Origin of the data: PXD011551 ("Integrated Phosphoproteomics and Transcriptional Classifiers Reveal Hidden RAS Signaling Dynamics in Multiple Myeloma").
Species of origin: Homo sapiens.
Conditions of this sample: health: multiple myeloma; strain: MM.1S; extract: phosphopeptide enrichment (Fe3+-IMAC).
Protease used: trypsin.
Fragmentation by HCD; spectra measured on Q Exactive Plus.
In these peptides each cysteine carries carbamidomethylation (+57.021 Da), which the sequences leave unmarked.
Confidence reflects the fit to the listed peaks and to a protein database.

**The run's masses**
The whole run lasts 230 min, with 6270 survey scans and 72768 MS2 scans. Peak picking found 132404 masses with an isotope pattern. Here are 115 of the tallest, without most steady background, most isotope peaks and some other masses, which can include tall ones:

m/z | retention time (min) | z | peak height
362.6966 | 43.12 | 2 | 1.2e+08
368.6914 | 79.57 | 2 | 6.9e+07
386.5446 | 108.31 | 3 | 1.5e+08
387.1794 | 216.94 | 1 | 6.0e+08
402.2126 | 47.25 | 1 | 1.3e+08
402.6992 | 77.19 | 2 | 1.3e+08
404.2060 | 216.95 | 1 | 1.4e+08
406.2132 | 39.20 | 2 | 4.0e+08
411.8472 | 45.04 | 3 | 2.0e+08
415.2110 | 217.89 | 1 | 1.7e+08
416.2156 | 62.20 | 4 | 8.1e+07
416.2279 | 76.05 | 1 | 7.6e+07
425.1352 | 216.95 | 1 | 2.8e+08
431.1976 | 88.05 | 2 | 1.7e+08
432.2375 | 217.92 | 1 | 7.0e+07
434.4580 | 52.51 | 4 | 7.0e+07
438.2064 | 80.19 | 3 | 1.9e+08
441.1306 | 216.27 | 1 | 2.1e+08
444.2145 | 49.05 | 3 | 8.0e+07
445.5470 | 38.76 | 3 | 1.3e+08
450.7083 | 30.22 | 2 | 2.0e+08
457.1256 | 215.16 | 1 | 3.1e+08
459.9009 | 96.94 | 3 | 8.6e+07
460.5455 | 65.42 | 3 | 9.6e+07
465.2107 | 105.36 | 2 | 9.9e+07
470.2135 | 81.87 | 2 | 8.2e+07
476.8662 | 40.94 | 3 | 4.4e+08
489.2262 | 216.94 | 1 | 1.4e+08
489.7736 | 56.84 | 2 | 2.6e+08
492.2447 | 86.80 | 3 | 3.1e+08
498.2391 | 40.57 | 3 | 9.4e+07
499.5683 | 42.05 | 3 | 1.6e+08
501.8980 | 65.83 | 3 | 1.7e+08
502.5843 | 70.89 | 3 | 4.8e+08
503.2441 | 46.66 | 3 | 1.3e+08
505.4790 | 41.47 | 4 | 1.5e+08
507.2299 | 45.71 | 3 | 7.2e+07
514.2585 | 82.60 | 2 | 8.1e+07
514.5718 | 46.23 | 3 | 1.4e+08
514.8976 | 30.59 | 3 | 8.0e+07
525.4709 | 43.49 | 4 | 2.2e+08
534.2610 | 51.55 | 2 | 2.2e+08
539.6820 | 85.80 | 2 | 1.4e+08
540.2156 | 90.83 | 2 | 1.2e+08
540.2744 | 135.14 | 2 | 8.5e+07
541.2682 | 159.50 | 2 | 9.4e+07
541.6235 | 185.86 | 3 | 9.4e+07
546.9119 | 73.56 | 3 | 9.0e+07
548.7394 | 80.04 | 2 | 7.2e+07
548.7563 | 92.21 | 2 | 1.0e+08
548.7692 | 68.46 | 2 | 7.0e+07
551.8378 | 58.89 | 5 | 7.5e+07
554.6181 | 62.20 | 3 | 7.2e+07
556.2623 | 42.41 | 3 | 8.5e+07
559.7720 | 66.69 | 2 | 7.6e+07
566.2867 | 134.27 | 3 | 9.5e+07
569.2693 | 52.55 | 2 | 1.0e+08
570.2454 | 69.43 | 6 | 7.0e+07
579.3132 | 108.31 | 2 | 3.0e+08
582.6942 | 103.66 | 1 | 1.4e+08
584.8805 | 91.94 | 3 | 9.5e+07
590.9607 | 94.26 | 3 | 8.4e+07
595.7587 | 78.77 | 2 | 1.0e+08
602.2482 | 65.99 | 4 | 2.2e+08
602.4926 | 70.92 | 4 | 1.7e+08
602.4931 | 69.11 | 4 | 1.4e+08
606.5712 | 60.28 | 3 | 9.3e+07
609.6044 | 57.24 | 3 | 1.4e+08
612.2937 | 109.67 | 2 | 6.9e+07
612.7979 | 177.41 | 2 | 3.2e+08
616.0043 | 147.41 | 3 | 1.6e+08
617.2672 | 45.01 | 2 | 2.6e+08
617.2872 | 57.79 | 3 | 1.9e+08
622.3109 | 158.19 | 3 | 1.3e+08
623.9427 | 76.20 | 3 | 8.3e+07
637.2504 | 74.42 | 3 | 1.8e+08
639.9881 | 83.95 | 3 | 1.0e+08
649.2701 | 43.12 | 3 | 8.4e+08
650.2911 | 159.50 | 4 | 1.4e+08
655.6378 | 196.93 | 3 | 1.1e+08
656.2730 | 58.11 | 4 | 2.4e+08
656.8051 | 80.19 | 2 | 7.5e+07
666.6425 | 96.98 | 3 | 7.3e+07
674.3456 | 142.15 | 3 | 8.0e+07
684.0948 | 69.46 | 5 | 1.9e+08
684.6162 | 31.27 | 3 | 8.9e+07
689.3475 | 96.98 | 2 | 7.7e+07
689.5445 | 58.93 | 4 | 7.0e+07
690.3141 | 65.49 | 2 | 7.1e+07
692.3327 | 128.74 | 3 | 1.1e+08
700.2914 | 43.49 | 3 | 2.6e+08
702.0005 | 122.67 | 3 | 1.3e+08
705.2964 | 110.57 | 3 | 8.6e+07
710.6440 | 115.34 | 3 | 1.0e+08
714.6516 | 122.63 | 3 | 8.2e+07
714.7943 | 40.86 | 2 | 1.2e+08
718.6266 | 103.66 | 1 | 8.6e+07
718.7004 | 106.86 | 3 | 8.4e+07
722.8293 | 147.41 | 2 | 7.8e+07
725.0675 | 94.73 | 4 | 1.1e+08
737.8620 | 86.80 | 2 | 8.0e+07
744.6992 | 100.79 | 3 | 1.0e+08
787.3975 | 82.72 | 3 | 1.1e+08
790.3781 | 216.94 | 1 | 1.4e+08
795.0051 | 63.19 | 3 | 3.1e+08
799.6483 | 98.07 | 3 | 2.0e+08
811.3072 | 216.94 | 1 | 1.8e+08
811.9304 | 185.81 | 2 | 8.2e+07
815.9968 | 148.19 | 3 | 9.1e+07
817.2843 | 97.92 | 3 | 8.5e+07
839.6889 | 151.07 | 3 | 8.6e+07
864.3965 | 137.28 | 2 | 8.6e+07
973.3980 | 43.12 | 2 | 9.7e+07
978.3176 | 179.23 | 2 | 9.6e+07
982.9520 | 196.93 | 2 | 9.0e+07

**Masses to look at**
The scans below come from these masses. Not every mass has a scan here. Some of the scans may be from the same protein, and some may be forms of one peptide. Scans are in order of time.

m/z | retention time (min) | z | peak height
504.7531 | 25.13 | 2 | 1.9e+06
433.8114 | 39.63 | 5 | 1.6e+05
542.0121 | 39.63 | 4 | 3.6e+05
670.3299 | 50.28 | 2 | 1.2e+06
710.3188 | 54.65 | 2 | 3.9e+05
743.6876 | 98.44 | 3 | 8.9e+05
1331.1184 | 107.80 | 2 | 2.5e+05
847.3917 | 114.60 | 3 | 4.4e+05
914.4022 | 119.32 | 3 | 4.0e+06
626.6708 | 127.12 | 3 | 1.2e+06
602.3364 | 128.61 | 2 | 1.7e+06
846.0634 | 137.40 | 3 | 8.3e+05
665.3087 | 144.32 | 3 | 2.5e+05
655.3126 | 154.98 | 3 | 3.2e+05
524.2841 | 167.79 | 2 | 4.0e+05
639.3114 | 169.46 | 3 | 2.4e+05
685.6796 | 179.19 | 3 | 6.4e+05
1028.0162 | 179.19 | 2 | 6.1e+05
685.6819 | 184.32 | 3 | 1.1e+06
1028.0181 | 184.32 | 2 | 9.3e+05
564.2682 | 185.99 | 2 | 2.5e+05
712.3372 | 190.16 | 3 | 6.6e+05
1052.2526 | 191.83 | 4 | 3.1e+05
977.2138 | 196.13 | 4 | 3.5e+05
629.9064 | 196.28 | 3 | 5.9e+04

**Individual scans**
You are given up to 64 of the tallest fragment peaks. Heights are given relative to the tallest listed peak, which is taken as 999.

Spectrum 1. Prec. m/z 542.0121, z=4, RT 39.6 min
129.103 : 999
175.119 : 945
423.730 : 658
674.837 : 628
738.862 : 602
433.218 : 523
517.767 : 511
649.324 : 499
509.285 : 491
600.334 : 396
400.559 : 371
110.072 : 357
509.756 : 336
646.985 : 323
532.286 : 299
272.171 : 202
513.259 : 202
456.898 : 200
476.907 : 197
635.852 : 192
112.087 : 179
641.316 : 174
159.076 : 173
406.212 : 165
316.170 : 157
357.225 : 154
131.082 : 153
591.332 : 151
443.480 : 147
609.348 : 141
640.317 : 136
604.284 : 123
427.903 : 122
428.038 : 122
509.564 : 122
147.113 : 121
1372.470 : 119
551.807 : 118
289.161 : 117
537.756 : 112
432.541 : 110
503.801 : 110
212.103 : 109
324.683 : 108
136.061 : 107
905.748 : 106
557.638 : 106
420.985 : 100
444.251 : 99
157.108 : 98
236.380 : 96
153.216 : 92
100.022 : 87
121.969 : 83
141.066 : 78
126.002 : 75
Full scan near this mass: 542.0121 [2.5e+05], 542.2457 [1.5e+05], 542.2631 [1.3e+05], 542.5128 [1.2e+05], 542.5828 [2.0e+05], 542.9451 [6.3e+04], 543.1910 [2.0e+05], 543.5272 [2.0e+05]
Candidate: KKS[Phospho]QHGAGSSVGDASRPPYR
Probability: 90%
Ion assignments:
H immonium	110.072
R-NH3 immonium	112.087
b2^2	129.103
y1-H2O	157.108
y1	175.119
b6-H3PO4^2	324.683
y7^2	423.730
y9^2	509.756
y4	532.286
precursor-NH3^4	537.756
b5-H3PO4	591.332
y13^2	674.837
y15^2	738.862

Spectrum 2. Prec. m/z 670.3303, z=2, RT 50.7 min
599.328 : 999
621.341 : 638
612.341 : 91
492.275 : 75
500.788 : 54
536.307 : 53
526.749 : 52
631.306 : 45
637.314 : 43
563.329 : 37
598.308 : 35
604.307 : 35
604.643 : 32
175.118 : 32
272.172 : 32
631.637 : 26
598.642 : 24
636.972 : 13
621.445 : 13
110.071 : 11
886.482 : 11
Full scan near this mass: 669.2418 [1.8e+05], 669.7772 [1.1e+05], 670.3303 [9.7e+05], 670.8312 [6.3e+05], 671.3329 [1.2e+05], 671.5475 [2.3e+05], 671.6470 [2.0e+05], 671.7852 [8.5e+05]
Candidate: TS[Phospho]APPSRPPPPR
Probability: 65%
Other possibilities: T[Phospho]SAPPSRPPPPR (25%)
These differ only in where the modification sits.
Ion assignments for the first candidate:
y1	175.118
y2	272.172
y9-NH3^2	492.275
y9^2	500.788
y10^2	536.307
y5	563.329
precursor-H3PO4^2	621.341
y8-NH3	886.482

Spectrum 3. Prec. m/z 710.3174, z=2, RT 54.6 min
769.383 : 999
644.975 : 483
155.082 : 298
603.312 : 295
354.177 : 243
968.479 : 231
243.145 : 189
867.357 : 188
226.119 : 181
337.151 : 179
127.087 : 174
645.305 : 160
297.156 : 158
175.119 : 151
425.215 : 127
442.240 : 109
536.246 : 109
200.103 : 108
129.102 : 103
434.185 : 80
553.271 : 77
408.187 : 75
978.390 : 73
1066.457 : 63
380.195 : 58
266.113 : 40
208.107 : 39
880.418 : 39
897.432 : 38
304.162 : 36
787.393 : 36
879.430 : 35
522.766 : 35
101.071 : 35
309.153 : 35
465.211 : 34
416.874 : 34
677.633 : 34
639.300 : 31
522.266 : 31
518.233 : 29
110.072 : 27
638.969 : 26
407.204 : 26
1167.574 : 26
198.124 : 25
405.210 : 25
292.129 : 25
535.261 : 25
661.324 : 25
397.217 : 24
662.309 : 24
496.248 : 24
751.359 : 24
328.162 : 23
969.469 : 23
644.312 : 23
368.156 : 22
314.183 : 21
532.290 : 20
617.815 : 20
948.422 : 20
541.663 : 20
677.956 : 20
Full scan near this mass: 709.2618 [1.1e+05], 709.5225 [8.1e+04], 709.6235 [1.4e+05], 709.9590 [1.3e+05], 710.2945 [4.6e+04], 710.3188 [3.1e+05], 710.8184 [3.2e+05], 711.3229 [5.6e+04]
Candidate: GPAQAQPS[Phospho]PTTER
Probability: 99%
Ion assignments:
Q immonium	101.071
a2	127.087
b2	155.082
y1	175.119
a3	198.124
int(AQ)	200.103
b3-H2O	208.107
b3	226.119
int(PAQ)	297.156
y2	304.162
int(QAQ)	328.162
b4-NH3	337.151
b4	354.177
a5	397.217
y3	405.210
b5-H2O	407.204
b5-NH3	408.187
b5	425.215
y7^2	434.185
int(PAQAQ)	496.248
b6-H2O	535.261
b6-NH3	536.246
b6	553.271
y5	603.312
precursor-H3PO4^2	661.324
y7-H3PO4	769.383
y7	867.357
y9-H3PO4	968.479
y8-NH3	978.390
y9	1066.457
y11-H3PO4	1167.574

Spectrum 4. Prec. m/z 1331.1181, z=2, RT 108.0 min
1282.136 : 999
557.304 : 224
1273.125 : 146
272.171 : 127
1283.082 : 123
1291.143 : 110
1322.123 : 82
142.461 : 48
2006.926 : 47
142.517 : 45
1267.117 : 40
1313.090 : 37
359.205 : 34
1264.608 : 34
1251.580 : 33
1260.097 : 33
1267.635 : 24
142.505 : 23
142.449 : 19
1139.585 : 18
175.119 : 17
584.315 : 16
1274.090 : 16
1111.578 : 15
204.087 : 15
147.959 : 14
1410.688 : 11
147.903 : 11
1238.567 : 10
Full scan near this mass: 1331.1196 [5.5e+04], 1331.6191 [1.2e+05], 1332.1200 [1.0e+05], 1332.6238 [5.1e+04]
Candidate: ATASPRPSSGNIPSSPTASGGGS[Phospho]PTSPR
Probability: 75%
Other possibilities: ATASPRPSSGNIPSSPTAS[Phospho]GGGSPTSPR (5%)
These differ only in where the modification sits.
Ion assignments for the first candidate:
y1	175.119
y2	272.171
y3	359.205
y5	557.304
b6	584.315
b12	1139.585
precursor-H3PO4^2	1282.136
precursor-H2O^2	1322.123
b15	1410.688

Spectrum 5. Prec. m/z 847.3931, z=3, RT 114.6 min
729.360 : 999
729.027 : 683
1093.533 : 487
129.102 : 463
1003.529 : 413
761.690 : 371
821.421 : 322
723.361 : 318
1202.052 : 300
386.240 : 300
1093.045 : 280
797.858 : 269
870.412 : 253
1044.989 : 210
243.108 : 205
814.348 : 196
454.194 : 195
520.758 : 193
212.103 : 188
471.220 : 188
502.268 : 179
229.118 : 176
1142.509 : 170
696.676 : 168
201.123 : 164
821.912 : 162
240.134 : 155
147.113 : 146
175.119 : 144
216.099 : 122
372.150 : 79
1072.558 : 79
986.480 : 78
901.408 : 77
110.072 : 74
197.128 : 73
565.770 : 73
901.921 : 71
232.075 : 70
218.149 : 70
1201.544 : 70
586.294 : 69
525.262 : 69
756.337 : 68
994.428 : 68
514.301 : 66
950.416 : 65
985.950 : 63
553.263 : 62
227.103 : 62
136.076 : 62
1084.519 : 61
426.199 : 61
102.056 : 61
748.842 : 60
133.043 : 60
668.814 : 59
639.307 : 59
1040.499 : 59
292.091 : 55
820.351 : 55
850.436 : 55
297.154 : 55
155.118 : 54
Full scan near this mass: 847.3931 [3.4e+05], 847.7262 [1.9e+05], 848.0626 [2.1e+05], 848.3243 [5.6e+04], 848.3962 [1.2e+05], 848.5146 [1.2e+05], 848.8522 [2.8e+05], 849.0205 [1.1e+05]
Candidate: VEGNAVACPVSSAQS[Phospho]PPHSAGAPAAK
Probability: 90%
Other possibilities: VEGNAVACPVSS[Phospho]AQSPPHSAGAPAAK (5%)
These differ only in where the modification sits.
Ion assignments for the first candidate:
E immonium	102.056
H immonium	110.072
y1-H2O	129.102
C(cam) immonium	133.043
y1	147.113
a2	201.123
int(SAG)	216.099
y2	218.149
b2	229.118
int(APA)	240.134
int(GNA)	243.108
int(AGAP)	297.154
int(EGNA)	372.150
y4	386.240
b5-NH3	454.194
b5	471.220
y11^2	502.268
y6	514.301
b6-NH3	553.263
y16-H3PO4^2	723.361
y18-H3PO4^2	821.421
y18^2	870.412
y19^2	950.416
y20^2	985.950
y21-H3PO4^2	986.480
y11	1003.529
y12-H3PO4	1072.558
b11	1084.519

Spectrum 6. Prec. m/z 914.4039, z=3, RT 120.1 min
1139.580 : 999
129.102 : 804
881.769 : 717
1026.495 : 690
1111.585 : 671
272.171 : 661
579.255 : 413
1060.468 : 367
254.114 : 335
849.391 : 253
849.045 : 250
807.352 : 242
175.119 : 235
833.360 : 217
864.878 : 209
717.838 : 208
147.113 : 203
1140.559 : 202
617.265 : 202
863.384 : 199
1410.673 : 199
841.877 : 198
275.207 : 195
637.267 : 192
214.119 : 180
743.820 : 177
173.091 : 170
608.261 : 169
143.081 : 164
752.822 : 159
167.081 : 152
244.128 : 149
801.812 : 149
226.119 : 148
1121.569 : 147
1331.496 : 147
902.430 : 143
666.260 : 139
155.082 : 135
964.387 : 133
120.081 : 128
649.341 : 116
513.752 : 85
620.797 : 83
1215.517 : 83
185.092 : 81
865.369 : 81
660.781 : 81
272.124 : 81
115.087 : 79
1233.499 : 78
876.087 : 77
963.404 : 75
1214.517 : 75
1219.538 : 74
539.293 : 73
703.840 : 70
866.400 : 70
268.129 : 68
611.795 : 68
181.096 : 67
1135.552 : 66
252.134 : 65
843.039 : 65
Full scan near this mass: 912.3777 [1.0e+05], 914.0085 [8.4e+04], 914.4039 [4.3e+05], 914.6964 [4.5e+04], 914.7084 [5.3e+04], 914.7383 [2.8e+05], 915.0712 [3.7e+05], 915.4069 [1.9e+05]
Candidate: ATASPRPSSGNIPSSPTASGGGS[Phospho]PTS[Phospho]PR
Probability: 55%
Other possibilities: ATASPRPSSGNIPSSPTAS[Phospho]GGGSPTS[Phospho]PR (30%)
These differ only in where the modification sits.
Ion assignments for the first candidate:
b2-H2O	155.082
b2	173.091
y1	175.119
b3-H2O	226.119
b3	244.128
int(PSS-H2O)	254.114
int(PSS)	272.124
y2	272.171
b11^2	513.752
y5-H3PO4	539.293
y13-H3PO4^2	617.265
y5	637.267
y14-H3PO4^2	660.781
y13^2	666.260
y16-H3PO4^2	752.822
y16^2	801.812
y25^3	833.360
y10-H3PO4	964.387
b11	1026.495
a12	1111.585
b12-H2O	1121.569
b12	1139.580
y13	1331.496

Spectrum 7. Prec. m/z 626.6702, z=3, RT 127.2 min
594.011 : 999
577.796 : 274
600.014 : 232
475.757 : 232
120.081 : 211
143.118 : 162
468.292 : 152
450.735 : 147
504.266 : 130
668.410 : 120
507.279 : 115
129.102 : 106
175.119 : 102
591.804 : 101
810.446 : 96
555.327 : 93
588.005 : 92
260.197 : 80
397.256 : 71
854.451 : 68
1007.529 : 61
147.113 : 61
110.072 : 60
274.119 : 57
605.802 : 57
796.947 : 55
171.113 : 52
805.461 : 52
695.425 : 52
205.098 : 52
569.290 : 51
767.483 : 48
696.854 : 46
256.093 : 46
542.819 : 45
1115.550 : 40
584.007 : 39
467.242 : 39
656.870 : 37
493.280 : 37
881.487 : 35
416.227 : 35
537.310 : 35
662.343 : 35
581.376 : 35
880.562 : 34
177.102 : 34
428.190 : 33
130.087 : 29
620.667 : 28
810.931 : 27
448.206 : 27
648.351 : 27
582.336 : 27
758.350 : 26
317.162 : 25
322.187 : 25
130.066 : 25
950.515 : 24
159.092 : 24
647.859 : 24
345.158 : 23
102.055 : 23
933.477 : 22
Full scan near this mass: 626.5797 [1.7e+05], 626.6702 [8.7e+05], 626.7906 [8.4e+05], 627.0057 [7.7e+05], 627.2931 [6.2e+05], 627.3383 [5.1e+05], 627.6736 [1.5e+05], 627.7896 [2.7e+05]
Candidate: GLSSSSRRS[Phospho]LVISPPVR
Probability: 70%
Other possibilities: GLSS[Phospho]SSRRSLVISPPVR (10%); GLSSSS[Phospho]RRSLVISPPVR (10%); GLSSS[Phospho]SRRSLVISPPVR (10%)
These differ only in where the modification sits.
Ion assignments for the first candidate:
a2	143.118
b2	171.113
y1	175.119
b8^2	416.227
b9-H3PO4^2	450.735
y4	468.292
b10-H3PO4^2	507.279
y5-H2O	537.310
y5	555.327
precursor-H3PO4^3	594.011
b11^2	605.802
precursor-H2O^3	620.667
b13-H3PO4^2	656.870
b12^2	662.343
y6	668.410
b13-H2O^2	696.854
y7	767.483
y15-H3PO4^2	805.461
y14^2	810.931
y15^2	854.451
y8	880.562

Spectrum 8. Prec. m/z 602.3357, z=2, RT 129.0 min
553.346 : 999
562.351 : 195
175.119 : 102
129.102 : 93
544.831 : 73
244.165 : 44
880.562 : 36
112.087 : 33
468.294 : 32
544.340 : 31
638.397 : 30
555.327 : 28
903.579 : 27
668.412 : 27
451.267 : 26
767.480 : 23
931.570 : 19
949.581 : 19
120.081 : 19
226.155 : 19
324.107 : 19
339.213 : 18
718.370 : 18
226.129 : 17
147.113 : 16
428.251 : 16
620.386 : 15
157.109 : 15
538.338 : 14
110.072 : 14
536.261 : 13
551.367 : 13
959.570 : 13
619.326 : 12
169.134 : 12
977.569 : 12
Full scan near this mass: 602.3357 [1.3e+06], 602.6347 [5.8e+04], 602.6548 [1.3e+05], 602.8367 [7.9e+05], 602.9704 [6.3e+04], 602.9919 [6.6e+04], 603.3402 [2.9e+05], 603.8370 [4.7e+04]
Candidate: RS[Phospho]LVISPPVR
Probability: 99%
Ion assignments:
R-NH3 immonium	112.087
y1-H2O	157.109
y1	175.119
b2-H3PO4	226.129
b2	324.107
b3-H3PO4	339.213
y4-NH3	451.267
y4	468.294
b4	536.261
b5-H3PO4	551.367
precursor-H3PO4^2	553.346
y5	555.327
b6-H3PO4	638.397
y6	668.412
b6-H2O	718.370
y7	767.480
y8	880.562
b9-H3PO4	931.570
y9-H3PO4	949.581

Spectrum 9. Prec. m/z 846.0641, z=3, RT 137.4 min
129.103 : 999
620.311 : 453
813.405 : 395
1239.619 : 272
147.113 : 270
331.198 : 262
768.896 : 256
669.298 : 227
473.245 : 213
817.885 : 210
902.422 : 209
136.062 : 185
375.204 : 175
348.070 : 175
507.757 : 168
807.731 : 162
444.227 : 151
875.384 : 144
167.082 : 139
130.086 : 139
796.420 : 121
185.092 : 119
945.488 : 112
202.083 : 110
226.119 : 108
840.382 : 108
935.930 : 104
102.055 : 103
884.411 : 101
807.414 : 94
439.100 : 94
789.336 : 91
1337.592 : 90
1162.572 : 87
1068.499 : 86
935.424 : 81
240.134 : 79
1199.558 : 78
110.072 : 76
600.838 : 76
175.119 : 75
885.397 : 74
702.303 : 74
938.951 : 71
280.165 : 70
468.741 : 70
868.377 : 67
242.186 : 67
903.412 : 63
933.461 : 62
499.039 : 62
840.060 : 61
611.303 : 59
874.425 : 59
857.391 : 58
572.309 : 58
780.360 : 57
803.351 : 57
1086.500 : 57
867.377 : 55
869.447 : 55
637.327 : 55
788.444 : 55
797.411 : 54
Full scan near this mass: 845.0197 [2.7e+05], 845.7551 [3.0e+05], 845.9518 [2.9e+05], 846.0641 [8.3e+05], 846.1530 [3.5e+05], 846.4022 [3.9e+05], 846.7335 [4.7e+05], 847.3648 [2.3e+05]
Candidate: NSENKESIPSLPQS[Phospho]PMRETPSK
Probability: 99%
Ion assignments:
E immonium	102.055
y1-H2O	129.103
y1-NH3	130.086
y1	147.113
int(PS-H2O)	167.082
int(PS)	185.092
b2	202.083
int(PQ)	226.119
y3	331.198
y8^2	473.245
y9-H3PO4^2	507.757
y11-H3PO4^2	620.311
y11^2	669.298
b6	702.303
y14-H3PO4^2	768.896
b7	789.336
precursor-H3PO4^3	813.405
y14^2	817.885
precursor-H2O^3	840.060
precursor-NH3^3	840.382
y15^2	874.425
b8-H2O	884.411
b8-NH3	885.397
b8	902.422
y8	945.488
b10-H2O	1068.499
b10	1086.500
y21-H3PO4^2	1162.572
y11-H3PO4	1239.619
y11	1337.592

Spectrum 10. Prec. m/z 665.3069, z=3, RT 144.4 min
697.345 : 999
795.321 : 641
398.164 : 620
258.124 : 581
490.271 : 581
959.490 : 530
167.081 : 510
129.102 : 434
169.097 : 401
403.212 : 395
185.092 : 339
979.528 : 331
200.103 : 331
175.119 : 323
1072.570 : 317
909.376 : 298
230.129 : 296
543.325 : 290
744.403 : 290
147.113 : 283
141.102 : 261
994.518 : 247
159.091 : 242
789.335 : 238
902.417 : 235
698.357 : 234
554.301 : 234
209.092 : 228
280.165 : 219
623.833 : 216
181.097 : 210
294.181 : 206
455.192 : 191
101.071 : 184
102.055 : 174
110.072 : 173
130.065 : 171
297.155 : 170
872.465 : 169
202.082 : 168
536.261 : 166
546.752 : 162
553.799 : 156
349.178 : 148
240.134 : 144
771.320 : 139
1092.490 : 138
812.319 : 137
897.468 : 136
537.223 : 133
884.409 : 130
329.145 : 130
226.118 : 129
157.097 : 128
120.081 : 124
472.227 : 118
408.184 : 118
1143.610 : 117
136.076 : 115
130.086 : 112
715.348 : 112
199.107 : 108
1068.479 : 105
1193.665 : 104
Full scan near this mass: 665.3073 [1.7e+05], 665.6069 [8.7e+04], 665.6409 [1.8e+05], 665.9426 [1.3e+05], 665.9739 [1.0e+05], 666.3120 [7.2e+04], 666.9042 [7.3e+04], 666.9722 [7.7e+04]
Compared with scan 9, this peptide measures about 542.27 Da lighter. Shared peaks include scan 9's b2, b7 and b8. Moved by the same mass, divided by the ion's charge: scan 9's y8 to 403.212 (y3 here), y11 to 795.321 (y6 here), y11^2 to 398.164 (y6^2 here), y14^2 to 546.752 (y9^2 here).
Candidate: NSENKESIPSLPQS[Phospho]PMR
Probability: 99%
Ion assignments:
Q immonium	101.071
E immonium	102.055
y1	175.119
b2	202.082
y6-H3PO4^2	349.178
y6^2	398.164
y3	403.212
y9^2	546.752
y10-H3PO4^2	554.301
y6-H3PO4	697.345
b7-H2O	771.320
b7	789.335
y6	795.321
b8-H2O	884.409
y8-H3PO4	897.468
b8	902.417
y9-H3PO4	994.518
y9	1092.490

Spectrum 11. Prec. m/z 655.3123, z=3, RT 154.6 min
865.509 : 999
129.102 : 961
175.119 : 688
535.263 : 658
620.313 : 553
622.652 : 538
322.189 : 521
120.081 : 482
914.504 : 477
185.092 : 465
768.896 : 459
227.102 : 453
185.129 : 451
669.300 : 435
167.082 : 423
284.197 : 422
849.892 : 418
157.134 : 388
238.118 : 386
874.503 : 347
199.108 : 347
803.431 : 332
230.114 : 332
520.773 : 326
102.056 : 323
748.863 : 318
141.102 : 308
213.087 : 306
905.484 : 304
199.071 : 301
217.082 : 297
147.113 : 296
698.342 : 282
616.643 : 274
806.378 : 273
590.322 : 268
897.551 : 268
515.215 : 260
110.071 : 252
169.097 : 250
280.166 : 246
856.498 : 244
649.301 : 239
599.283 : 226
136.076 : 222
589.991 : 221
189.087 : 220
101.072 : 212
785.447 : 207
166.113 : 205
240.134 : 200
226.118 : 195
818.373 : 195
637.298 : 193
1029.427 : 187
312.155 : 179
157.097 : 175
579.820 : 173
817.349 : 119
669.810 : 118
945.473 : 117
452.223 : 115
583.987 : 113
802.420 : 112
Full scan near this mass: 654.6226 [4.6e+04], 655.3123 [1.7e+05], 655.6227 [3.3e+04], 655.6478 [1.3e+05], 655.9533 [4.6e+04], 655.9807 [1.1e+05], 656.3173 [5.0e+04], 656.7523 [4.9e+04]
Candidate: ESIPSLPQSPMRETPS[Phospho]K
Probability: 45%
Other possibilities: ESIPSLPQS[Phospho]PMRETPSK (35%); ESIPSLPQSPMRET[Phospho]PSK (5%)
These differ only in where the modification sits.
Ion assignments for the first candidate:
Q immonium	101.072
a1	102.056
y1-H2O	129.102
y1	147.113
y3-H3PO4^2	157.097
a2	189.087
b2-H2O	199.071
b2	217.082
b3-H2O	312.155
y11-H3PO4^2	620.313
precursor-H3PO4^3	622.652
precursor-H2O^3	649.301
y11^2	669.300
y14-H3PO4^2	768.896

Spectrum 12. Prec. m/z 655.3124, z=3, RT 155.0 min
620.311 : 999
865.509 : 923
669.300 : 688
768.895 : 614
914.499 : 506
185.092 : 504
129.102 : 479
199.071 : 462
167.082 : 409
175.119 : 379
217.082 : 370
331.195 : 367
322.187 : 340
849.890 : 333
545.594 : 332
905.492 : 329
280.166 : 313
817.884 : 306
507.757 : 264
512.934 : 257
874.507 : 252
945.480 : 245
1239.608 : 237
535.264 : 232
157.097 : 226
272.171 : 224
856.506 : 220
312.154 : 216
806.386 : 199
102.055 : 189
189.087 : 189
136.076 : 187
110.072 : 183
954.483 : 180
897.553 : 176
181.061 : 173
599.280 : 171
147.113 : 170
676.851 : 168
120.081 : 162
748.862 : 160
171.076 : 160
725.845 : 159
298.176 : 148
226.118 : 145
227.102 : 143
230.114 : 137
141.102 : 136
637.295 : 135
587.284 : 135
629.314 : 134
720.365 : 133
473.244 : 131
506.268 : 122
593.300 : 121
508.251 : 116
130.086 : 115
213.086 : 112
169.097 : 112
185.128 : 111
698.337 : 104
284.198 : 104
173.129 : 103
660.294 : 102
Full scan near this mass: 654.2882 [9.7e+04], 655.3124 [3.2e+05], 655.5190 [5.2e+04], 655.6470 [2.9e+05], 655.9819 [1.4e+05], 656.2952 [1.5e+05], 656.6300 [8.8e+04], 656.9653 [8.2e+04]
Against scan 9, this peptide measures about 572.26 Da lighter. Shared peaks include scan 9's y1, y3, y8, y8^2, y11^2 and y14^2. Shifted by that mass: that scan's b7 to 217.082 (b2 here).
Candidate: ESIPSLPQS[Phospho]PMRETPSK
Probability: 99%
Ion assignments:
a1	102.055
y1-H2O	129.102
y1-NH3	130.086
y1	147.113
y3-H2O^2	157.097
a2	189.087
b2-H2O	199.071
b2	217.082
int(SIP-H2O)	280.166
int(SIP)	298.176
b3-H2O	312.154
y3	331.195
y8^2	473.244
y9-H3PO4^2	507.757
y14^3	545.594
y11-H3PO4^2	620.311
y11-H2O^2	660.294
y11^2	669.300
y12-H3PO4^2	676.851
y13-H3PO4^2	720.365
y12^2	725.845
y14-H3PO4^2	768.895
y14^2	817.884
y8	945.480
y11-H3PO4	1239.608

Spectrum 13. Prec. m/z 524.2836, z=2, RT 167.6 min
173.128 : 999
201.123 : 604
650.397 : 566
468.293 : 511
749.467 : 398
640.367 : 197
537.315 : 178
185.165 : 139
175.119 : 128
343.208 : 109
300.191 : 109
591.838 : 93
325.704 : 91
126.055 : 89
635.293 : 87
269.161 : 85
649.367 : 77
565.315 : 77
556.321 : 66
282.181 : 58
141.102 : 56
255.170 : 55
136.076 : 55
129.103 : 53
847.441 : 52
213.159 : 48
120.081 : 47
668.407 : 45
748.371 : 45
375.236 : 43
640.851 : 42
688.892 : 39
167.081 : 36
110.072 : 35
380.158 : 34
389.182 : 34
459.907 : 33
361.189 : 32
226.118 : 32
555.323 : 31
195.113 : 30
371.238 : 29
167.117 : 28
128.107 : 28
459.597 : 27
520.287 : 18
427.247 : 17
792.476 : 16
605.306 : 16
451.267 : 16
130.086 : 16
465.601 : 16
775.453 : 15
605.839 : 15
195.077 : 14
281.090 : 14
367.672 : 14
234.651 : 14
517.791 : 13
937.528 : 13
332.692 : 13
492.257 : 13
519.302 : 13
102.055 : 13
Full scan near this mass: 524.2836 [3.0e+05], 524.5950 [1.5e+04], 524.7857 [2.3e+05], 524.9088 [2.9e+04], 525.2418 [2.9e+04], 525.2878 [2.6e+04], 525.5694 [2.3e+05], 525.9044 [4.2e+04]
Candidate: SLVIS[Phospho]PPVR
Probability: 99%
Ion assignments:
int(PP-CO)	167.117
a2	173.128
y1	175.119
int(LV-CO)	185.165
int(PP)	195.113
b2	201.123
int(LV)	213.159
y4^2	234.651
y5-H3PO4^2	269.161
int(IS[Phospho])	281.090
b3-H2O	282.181
b3	300.191
y6-H3PO4^2	325.704
y3	371.238
y7-H3PO4^2	375.236
int(VIS[Phospho])	380.158
y4-NH3	451.267
y4	468.293
y5-H3PO4	537.315
y5	635.293
y6-H3PO4	650.397
y6	748.371
y7-H3PO4	749.467
y7	847.441

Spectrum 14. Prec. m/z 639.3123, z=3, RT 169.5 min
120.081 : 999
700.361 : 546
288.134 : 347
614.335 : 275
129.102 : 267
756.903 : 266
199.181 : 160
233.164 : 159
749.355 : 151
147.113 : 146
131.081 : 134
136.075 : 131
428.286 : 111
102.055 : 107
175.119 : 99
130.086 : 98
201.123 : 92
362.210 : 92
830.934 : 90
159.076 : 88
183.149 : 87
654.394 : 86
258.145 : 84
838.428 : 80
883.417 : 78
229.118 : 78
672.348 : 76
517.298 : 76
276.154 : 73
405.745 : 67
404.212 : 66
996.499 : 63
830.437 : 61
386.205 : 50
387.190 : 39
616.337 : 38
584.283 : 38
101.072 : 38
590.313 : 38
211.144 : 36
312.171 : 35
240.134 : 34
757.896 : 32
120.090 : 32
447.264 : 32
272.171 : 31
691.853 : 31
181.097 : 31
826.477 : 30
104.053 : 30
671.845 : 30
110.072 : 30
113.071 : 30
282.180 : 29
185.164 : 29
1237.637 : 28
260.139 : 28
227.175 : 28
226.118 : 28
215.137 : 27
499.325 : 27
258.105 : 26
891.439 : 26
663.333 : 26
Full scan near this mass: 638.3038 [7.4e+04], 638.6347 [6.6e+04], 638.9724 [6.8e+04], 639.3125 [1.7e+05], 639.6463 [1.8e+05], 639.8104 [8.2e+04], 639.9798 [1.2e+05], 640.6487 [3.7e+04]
Candidate: GTFLGDS[Phospho]GSREVLLQEK
Probability: 65%
Other possibilities: GTFLGDSGS[Phospho]REVLLQEK (30%)
These differ only in where the modification sits.
Ion assignments for the first candidate:
Q immonium	101.072
E immonium	102.055
F immonium	120.081
y1-H2O	129.102
y1-NH3	130.086
a2	131.081
y1	147.113
b2	159.076
int(LL-CO)	199.181
int(EV-CO)	201.123
int(LL)	227.175
int(EV)	229.118
y2-H2O	258.145
y2	276.154
b3-H2O	288.134
int(TFL)	362.210
y3-H2O	386.205
y3-NH3	387.190
y3	404.212
y4	517.298
y11-H3PO4^2	614.335
y11^2	663.333
y12-H3PO4^2	671.845
y13-H3PO4^2	700.361
y13^2	749.355
y14-H3PO4^2	756.903
y15-H3PO4^2	830.437
y15-H3PO4^2+i	830.934

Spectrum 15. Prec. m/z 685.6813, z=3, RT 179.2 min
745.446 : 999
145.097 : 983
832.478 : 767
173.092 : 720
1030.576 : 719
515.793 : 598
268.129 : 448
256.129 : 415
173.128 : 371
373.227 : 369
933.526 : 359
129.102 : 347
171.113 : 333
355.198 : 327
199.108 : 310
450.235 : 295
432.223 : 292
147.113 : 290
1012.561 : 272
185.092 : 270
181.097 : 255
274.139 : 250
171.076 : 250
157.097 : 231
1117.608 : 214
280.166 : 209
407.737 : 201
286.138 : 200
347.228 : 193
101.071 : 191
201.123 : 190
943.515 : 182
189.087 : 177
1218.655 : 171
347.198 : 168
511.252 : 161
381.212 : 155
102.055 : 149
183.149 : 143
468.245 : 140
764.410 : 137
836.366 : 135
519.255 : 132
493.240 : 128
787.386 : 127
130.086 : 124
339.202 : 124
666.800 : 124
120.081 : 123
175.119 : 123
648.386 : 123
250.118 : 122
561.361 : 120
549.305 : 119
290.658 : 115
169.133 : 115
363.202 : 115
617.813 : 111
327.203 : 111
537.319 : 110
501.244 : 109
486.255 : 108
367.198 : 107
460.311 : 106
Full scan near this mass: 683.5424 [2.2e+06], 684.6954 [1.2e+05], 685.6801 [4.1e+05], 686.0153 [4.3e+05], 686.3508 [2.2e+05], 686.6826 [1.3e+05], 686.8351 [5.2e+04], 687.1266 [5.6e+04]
Candidate: TATVSS[Phospho]PLTSPTSPSTLSLK
Probability: 80%
Other possibilities: TATVS[Phospho]SPLTSPTSPSTLSLK (15%)
These differ only in where the modification sits.
Ion assignments for the first candidate:
y1-H2O	129.102
y1-NH3	130.086
a2	145.097
y1	147.113
int(SP-CO)	157.097
int(TS-H2O)	171.076
int(PT-CO)	171.113
b2	173.092
int(TV-CO)	173.128
int(PT-H2O)	181.097
int(SP)	185.092
int(TS)	189.087
int(PT)	199.108
int(TV)	201.123
b3-H2O	256.129
int(TSP-H2O)	268.129
b3	274.139
int(TSP)	286.138
y3	347.228
b4-H2O	355.198
y7^2	373.227
y8-H2O^2	407.737
y4	460.311
int(PSTLS)	486.255
y10^2	515.793
y5	561.361
y6	648.386
y7	745.446
y8	832.478
y9	933.526
y10-H2O	1012.561
y10	1030.576
y11	1117.608
y12	1218.655

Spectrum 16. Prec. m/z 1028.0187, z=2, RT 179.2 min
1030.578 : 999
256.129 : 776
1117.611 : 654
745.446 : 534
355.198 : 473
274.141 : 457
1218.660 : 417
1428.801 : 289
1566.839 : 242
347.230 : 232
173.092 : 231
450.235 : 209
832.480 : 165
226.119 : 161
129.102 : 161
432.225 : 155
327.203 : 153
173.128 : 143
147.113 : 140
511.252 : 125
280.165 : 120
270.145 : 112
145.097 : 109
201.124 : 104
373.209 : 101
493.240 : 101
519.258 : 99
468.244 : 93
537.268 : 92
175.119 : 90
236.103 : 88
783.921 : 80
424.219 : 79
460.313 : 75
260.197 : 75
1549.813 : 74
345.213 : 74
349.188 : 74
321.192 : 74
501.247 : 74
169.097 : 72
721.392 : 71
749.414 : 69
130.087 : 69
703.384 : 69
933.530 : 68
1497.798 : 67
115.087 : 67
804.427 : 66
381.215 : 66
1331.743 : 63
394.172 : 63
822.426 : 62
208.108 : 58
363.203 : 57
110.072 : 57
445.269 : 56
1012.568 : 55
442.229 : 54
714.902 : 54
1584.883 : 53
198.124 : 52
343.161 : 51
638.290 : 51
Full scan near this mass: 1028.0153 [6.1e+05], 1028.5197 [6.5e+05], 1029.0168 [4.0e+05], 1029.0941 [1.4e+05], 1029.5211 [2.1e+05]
Candidate: TATVSS[Phospho]PLTSPTSPSTLSLK
Probability: 95%
Ion assignments:
y1-H2O	129.102
y1-NH3	130.087
a2	145.097
y1	147.113
b2	173.092
int(TV-CO)	173.128
int(TV)	201.124
b3-H2O	256.129
y2	260.197
b3	274.141
a4	345.213
y3	347.230
b4-H2O	355.198
b4	373.209
b5-H2O	442.229
y4	460.313
y14^2	714.902
y7	745.446
y15-H3PO4^2	749.414
y8	832.480
y9	933.530
y10-H2O	1012.568
y10	1030.578
y11	1117.611
y12	1218.660
y13	1331.743
y14	1428.801

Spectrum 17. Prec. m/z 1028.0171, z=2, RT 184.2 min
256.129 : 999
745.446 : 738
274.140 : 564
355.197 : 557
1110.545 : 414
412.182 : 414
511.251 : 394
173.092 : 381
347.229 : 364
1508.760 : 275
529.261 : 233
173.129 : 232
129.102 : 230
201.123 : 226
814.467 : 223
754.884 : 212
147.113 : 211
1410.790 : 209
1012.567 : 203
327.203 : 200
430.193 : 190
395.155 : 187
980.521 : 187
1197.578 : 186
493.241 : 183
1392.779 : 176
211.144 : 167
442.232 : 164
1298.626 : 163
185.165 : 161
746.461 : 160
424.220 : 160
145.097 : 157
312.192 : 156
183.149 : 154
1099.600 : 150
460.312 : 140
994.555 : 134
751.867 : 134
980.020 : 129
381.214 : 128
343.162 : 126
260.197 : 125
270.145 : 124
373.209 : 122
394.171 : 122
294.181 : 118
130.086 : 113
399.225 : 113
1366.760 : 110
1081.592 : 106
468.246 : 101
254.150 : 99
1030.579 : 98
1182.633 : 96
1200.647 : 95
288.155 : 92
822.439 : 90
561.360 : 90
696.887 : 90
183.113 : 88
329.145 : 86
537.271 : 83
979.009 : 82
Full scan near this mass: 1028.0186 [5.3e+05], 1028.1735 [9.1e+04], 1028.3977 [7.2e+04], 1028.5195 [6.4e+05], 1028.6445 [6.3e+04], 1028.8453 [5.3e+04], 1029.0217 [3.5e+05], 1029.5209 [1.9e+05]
Same precursor as scan 16, but 5 min later. A modification may sit on another residue here, which would move the fragments between the two sites. Shared peaks include scan 16's b2, b3, b4, y1, y2, y3, y4 and y7.
Candidate: TATVSSPLTSPTS[Phospho]PSTLSLK
Probability: 95%
Ion assignments:
y1-H2O	129.102
y1-NH3	130.086
a2	145.097
y1	147.113
b2	173.092
int(TV-CO)	173.129
int(TV-H2O)	183.113
int(PL-CO)	183.149
int(TV)	201.123
int(PL)	211.144
b3-H2O	256.129
y2	260.197
int(TVS-H2O)	270.145
b3	274.140
int(TVS)	288.155
int(PLT-H2O)	294.181
int(PLT)	312.192
y3	347.229
b4-H2O	355.197
b4	373.209
int(SPLT)	399.225
b5-H2O	442.232
y4	460.312
b6-H2O	529.261
y5	561.360
y7	745.446
y14^2	754.884
y8-H3PO4	814.467
y10-H3PO4	1012.567
y11-H3PO4	1099.600
y10	1110.545
y11	1197.578
y12-H3PO4	1200.647
y12	1298.626
y14-H3PO4	1410.790
y14	1508.760

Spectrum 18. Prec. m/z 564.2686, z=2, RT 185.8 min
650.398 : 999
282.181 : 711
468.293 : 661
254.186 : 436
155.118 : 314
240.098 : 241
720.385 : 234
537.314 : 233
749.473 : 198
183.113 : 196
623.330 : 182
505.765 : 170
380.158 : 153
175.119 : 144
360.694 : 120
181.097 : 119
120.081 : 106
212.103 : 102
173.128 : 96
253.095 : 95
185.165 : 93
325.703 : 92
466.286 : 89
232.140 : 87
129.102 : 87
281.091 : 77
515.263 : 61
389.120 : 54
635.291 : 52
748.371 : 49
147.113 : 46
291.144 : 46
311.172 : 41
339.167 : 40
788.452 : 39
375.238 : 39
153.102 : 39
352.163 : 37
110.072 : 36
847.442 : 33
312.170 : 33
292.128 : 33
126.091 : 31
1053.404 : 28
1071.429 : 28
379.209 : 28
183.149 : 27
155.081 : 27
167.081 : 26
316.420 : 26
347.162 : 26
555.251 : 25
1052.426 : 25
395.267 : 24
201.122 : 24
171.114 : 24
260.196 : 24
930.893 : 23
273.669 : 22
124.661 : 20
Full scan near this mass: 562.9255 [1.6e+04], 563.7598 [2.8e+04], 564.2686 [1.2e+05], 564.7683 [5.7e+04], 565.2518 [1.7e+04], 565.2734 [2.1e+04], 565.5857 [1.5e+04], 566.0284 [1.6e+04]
Relative to scan 13, this peptide measures about 79.97 Da heavier. The peaks in common include that scan's y1, y4, y5, y6 and y7. Shifted by that mass: that scan's b2 to 281.091, b3 to 380.158.
Candidate: S[Phospho]LVIS[Phospho]PPVR
Probability: 99%
Ion assignments:
y1	175.119
b2-H3PO4	183.113
a2	253.095
b2	281.091
b3-H3PO4	282.181
y6-H3PO4^2	325.703
a3	352.163
y7-H3PO4^2	375.238
b3	380.158
b4-H3PO4	395.267
y4	468.293
y5-H3PO4	537.314
y5	635.291
y6-H3PO4	650.398
y6	748.371
y7-H3PO4	749.473
y7	847.442

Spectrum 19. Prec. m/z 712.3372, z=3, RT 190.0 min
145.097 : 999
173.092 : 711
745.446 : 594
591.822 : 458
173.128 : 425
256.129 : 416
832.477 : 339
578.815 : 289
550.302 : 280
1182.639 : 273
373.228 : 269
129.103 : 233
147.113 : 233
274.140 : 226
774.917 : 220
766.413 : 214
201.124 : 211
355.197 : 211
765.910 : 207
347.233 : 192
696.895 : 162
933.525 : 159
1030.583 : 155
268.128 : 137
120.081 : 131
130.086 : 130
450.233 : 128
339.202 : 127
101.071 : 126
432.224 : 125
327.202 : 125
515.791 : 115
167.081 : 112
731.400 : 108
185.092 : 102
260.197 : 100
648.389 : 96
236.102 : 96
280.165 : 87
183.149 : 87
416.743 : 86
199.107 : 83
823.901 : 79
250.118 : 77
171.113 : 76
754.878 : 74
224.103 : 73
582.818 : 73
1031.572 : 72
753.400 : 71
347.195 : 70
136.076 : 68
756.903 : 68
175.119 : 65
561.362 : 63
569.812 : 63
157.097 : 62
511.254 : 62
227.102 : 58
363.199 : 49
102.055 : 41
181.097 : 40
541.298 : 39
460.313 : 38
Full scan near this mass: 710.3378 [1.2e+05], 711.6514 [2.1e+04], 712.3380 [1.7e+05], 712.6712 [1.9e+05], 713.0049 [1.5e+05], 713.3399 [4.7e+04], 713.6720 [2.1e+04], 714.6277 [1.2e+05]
Relative to scan 16, this peptide measures about 79.97 Da heavier. Recurring here: scan 16's y1, y2, y3, y4, y7, y8, y9 and y10. Shifted by that mass, divided by the ion's charge: scan 16's y14^2 to 754.878.
Candidate: TATVSS[Phospho]PLTS[Phospho]PTSPSTLSLK
Probability: 75%
Other possibilities: TATVS[Phospho]SPLTS[Phospho]PTSPSTLSLK (10%); TATVSSPLT[Phospho]S[Phospho]PTSPSTLSLK (5%)
These differ only in where the modification sits.
Ion assignments for the first candidate:
y1-H2O	129.103
y1-NH3	130.086
a2	145.097
y1	147.113
int(SP-CO)	157.097
int(SP-H2O)	167.081
int(PT-CO)	171.113
b2	173.092
int(TV-CO)	173.128
int(PT-H2O)	181.097
int(SP)	185.092
int(PT)	199.107
int(TV)	201.124
b3-H2O	256.129
y2	260.197
b3	274.140
y3	347.233
b4-H2O	355.197
y7^2	373.228
y8^2	416.743
y4	460.313
y10^2	515.791
y11-H3PO4^2	550.302
y5	561.362
y6	648.389
y7	745.446
y14^2	754.878
y8	832.477
y9	933.525
y10	1030.583

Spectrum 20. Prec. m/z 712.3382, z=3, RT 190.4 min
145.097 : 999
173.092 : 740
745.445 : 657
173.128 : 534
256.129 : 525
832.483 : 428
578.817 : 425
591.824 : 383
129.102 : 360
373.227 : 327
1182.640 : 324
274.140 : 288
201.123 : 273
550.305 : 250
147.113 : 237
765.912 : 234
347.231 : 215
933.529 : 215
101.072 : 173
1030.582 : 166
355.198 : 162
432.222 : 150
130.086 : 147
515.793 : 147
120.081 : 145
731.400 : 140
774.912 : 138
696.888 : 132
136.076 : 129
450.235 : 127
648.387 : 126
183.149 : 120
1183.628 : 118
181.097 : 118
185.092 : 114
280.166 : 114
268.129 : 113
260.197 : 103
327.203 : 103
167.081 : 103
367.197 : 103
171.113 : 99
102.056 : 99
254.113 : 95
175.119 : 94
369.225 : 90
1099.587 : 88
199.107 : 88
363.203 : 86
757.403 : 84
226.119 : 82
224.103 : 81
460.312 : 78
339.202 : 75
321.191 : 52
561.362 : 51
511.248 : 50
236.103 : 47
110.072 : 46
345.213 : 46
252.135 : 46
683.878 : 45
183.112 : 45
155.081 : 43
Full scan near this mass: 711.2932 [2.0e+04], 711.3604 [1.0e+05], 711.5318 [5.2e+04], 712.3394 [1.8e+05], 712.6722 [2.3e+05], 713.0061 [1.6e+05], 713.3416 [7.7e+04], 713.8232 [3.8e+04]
Against scan 16, this peptide measures about 79.97 Da heavier. Recurring here: that scan's y1, y2, y3, y4, y7, y8, y9 and y10.
Candidate: TATVSS[Phospho]PLTS[Phospho]PTSPSTLSLK
Probability: 65%
Other possibilities: TATVSSPLT[Phospho]S[Phospho]PTSPSTLSLK (20%); TATVS[Phospho]SPLTS[Phospho]PTSPSTLSLK (10%)
These differ only in where the modification sits.
Ion assignments for the first candidate:
y1-H2O	129.102
y1-NH3	130.086
a2	145.097
y1	147.113
b2-H2O	155.081
int(SP-H2O)	167.081
int(PT-CO)	171.113
b2	173.092
int(TV-CO)	173.128
int(PT-H2O)	181.097
int(TV-H2O)	183.112
int(SP)	185.092
int(PT)	199.107
int(TV)	201.123
b3-H2O	256.129
y2	260.197
b3	274.140
y3	347.231
b4-H2O	355.198
y7^2	373.227
y4	460.312
y10^2	515.793
y11-H3PO4^2	550.305
y5	561.362
y6	648.387
y7	745.445
y8	832.483
y9	933.529
y10	1030.582

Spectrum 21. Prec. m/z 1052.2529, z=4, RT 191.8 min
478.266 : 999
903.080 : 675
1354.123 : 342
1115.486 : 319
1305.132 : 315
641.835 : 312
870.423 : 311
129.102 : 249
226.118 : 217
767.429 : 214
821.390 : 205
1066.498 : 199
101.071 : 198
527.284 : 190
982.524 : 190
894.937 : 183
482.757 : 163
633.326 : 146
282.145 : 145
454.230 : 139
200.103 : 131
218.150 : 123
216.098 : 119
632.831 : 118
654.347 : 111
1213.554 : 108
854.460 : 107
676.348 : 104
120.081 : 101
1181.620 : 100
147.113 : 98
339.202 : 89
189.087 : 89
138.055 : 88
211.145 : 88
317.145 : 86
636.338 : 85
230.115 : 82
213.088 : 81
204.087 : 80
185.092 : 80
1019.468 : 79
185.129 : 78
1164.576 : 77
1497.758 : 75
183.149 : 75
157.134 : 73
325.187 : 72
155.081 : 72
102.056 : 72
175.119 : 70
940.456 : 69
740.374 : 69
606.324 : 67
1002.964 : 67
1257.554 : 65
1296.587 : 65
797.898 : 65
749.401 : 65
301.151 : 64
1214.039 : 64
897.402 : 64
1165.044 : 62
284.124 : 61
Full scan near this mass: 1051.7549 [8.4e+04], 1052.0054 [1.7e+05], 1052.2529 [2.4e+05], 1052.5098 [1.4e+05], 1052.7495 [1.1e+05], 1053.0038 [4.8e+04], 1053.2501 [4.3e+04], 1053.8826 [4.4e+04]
Candidate: IPIQDSLSQAQTSQPPSPQVFSPGSSNSRPPS[Phospho]PMDPYAK picked at isotope +2
Probability: 35%
Other possibilities: IPIQDSLSQAQTSQPPSPQVFS[Phospho]PGSSNSRPPSPMDPYAK picked at isotope +2 (30%); IPIQDSLSQAQTSQPPSPQVFSPGSSNS[Phospho]RPPSPMDPYAK picked at isotope +2 (5%); IPIQDSLSQAQTSQPPSPQVFSPGSS[Phospho]NSRPPSPMDPYAK picked at isotope +2 (5%)
These differ only in where the modification sits.
Ion assignments for the first candidate:
Q immonium	101.071
F immonium	120.081
y1-H2O	129.102
y1	147.113
int(PG)	155.081
a2	183.149
int(PS)	185.092
int(TS)	189.087
int(QA)	200.103
b2	211.145
int(DP)	213.088
int(SQ)	216.098
y2	218.150
int(QP)	226.118
int(QT)	230.115
int(PPS)	282.145
int(AQT)	301.151
int(QTS)	317.145
int(PQV)	325.187
int(PIQ)	339.202
int(PIQD)	454.230
y4	478.266
int(PPSPQV)	606.324
b6-H2O	636.338
b6	654.347
b7	767.429
y7	821.390
b8	854.460
y25^3	903.080
b9	982.524
b11	1181.620
y22^2	1213.554
y24-H2O^2	1296.587
y25-H3PO4^2	1305.132
y25^2	1354.123
b14	1497.758

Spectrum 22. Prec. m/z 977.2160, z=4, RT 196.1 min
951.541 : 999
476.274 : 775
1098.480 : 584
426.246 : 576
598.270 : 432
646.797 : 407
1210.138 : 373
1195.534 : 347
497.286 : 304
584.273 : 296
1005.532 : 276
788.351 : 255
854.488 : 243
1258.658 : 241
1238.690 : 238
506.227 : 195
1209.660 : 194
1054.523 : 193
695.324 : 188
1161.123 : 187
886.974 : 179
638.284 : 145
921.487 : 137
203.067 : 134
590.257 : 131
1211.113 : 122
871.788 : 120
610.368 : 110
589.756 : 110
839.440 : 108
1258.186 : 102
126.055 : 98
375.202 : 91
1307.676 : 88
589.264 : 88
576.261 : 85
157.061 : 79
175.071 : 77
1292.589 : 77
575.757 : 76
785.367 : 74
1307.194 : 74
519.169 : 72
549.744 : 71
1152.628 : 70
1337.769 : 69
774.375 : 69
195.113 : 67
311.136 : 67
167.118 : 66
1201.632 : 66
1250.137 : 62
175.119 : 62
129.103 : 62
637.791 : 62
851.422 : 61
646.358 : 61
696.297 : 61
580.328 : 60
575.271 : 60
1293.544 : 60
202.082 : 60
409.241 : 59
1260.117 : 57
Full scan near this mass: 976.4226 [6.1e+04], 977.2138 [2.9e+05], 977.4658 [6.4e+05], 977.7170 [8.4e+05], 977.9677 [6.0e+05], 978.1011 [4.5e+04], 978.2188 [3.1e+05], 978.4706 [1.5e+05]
Candidate: SDNSDIRPS[Phospho]GSPPPPTLPAS[Phospho]PSNHVSSLPPFIAPPGR
Probability: 50%
Other possibilities: SDNSDIRPSGS[Phospho]PPPPTLPAS[Phospho]PSNHVSSLPPFIAPPGR (45%)
These differ only in where the modification sits.
Ion assignments for the first candidate:
int(PP-CO)	167.118
a2	175.071
y1	175.119
int(PP)	195.113
int(NS)	202.082
b2	203.067
y4	426.246
y9^2	476.274
y5	497.286
b10-H3PO4^2	506.227
b5	519.169
b11-H3PO4^2	549.744
b12-H3PO4^2	598.270
y6	610.368
b13-H3PO4^2	646.797
b14-H3PO4^2	695.324
b7	788.351
y8	854.488
y25^3	871.788
y17^2	886.974
y18-H3PO4^2	921.487
y9	951.541
y20-H3PO4^2	1005.532
y20^2	1054.523
b11-H3PO4	1098.480
y23-H3PO4^2	1161.123
b12-H3PO4	1195.534
y24-H3PO4^2	1209.660
y12	1238.690
y24-NH3^2	1250.137
y25-H3PO4^2	1258.186
b13-H3PO4	1292.589
y13	1337.769

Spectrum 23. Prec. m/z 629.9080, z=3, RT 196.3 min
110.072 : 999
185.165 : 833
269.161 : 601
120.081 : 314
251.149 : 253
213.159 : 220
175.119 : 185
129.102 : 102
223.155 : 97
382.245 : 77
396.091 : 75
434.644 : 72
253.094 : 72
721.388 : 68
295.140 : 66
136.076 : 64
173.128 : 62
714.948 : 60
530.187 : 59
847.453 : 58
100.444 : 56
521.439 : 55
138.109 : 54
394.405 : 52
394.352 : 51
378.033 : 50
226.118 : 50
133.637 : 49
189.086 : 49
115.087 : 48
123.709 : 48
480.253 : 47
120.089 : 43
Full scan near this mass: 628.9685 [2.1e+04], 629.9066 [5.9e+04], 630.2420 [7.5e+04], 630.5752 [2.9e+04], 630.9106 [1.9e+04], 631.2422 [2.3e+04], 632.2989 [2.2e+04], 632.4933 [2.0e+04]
Candidate: unknown

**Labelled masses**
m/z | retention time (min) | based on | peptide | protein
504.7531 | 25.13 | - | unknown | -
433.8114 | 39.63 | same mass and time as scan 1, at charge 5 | KKS[Phospho]QHGAGSSVGDASRPPYR | BCR
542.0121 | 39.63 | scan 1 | KKS[Phospho]QHGAGSSVGDASRPPYR | BCR
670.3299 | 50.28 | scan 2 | TS[Phospho]APPSRPPPPR (site uncertain) | BIN2
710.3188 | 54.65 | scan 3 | GPAQAQPS[Phospho]PTTER | BIN2
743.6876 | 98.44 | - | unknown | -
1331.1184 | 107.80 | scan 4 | ATASPRPSSGNIPSSPTASGGGS[Phospho]PTSPR (site uncertain) | BIN2
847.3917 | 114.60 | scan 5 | VEGNAVACPVSSAQS[Phospho]PPHSAGAPAAK (site uncertain) | KMT2C
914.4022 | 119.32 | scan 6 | ATASPRPSSGNIPSSPTASGGGS[Phospho]PTS[Phospho]PR (site uncertain) | BIN2
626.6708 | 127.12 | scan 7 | GLSSSSRRS[Phospho]LVISPPVR (site uncertain) | BIN2
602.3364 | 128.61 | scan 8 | RS[Phospho]LVISPPVR | BIN2
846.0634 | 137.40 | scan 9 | NSENKESIPSLPQS[Phospho]PMRETPSK | KMT2C
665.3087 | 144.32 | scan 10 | NSENKESIPSLPQS[Phospho]PMR | KMT2C
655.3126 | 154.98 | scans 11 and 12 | ESIPSLPQS[Phospho]PMRETPSK | KMT2C
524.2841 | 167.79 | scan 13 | SLVIS[Phospho]PPVR | BIN2
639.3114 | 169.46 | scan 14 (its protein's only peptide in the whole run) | GTFLGDS[Phospho]GSREVLLQEK (site uncertain) | GPRC5D (rests on one peptide)
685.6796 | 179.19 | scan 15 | TATVSS[Phospho]PLTSPTSPSTLSLK (site uncertain) | BIN2
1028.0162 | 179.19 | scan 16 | TATVSS[Phospho]PLTSPTSPSTLSLK | BIN2
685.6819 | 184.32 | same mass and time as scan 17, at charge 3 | TATVSSPLTSPTS[Phospho]PSTLSLK | BIN2
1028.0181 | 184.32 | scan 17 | TATVSSPLTSPTS[Phospho]PSTLSLK | BIN2
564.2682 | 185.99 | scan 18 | S[Phospho]LVIS[Phospho]PPVR | BIN2
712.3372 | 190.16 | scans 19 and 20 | TATVSS[Phospho]PLTS[Phospho]PTSPSTLSLK (site uncertain) | BIN2
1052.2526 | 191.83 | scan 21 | IPIQDSLSQAQTSQPPSPQVFSPGSSNSRPPS[Phospho]PMDPYAK picked at isotope +2 (only a guess) | KMT2C, if the peptide is right
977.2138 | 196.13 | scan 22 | SDNSDIRPS[Phospho]GSPPPPTLPAS[Phospho]PSNHVSSLPPFIAPPGR (site uncertain) | KMT2C
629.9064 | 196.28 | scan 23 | unknown | -

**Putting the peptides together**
- Scans 2, 3, 4, 6, 7, 8, 13, 15, 16, 17, 18, 19 and 20: 7 peptides of Bridging integrator 2 (BIN2, Q9UBW5). These scans cover residues 251-287, 342-354 and 410-449 of its 565 residues.
- Scans 5, 9, 10, 11, 12 and 22: 5 peptides of Histone-lysine N-methyltransferase 2C (KMT2C, Q8NEZ4). These scans cover residues 2927-2963, 3744-3769 and 4254-4275 of its 4911 residues. Scan 21 may belong here too.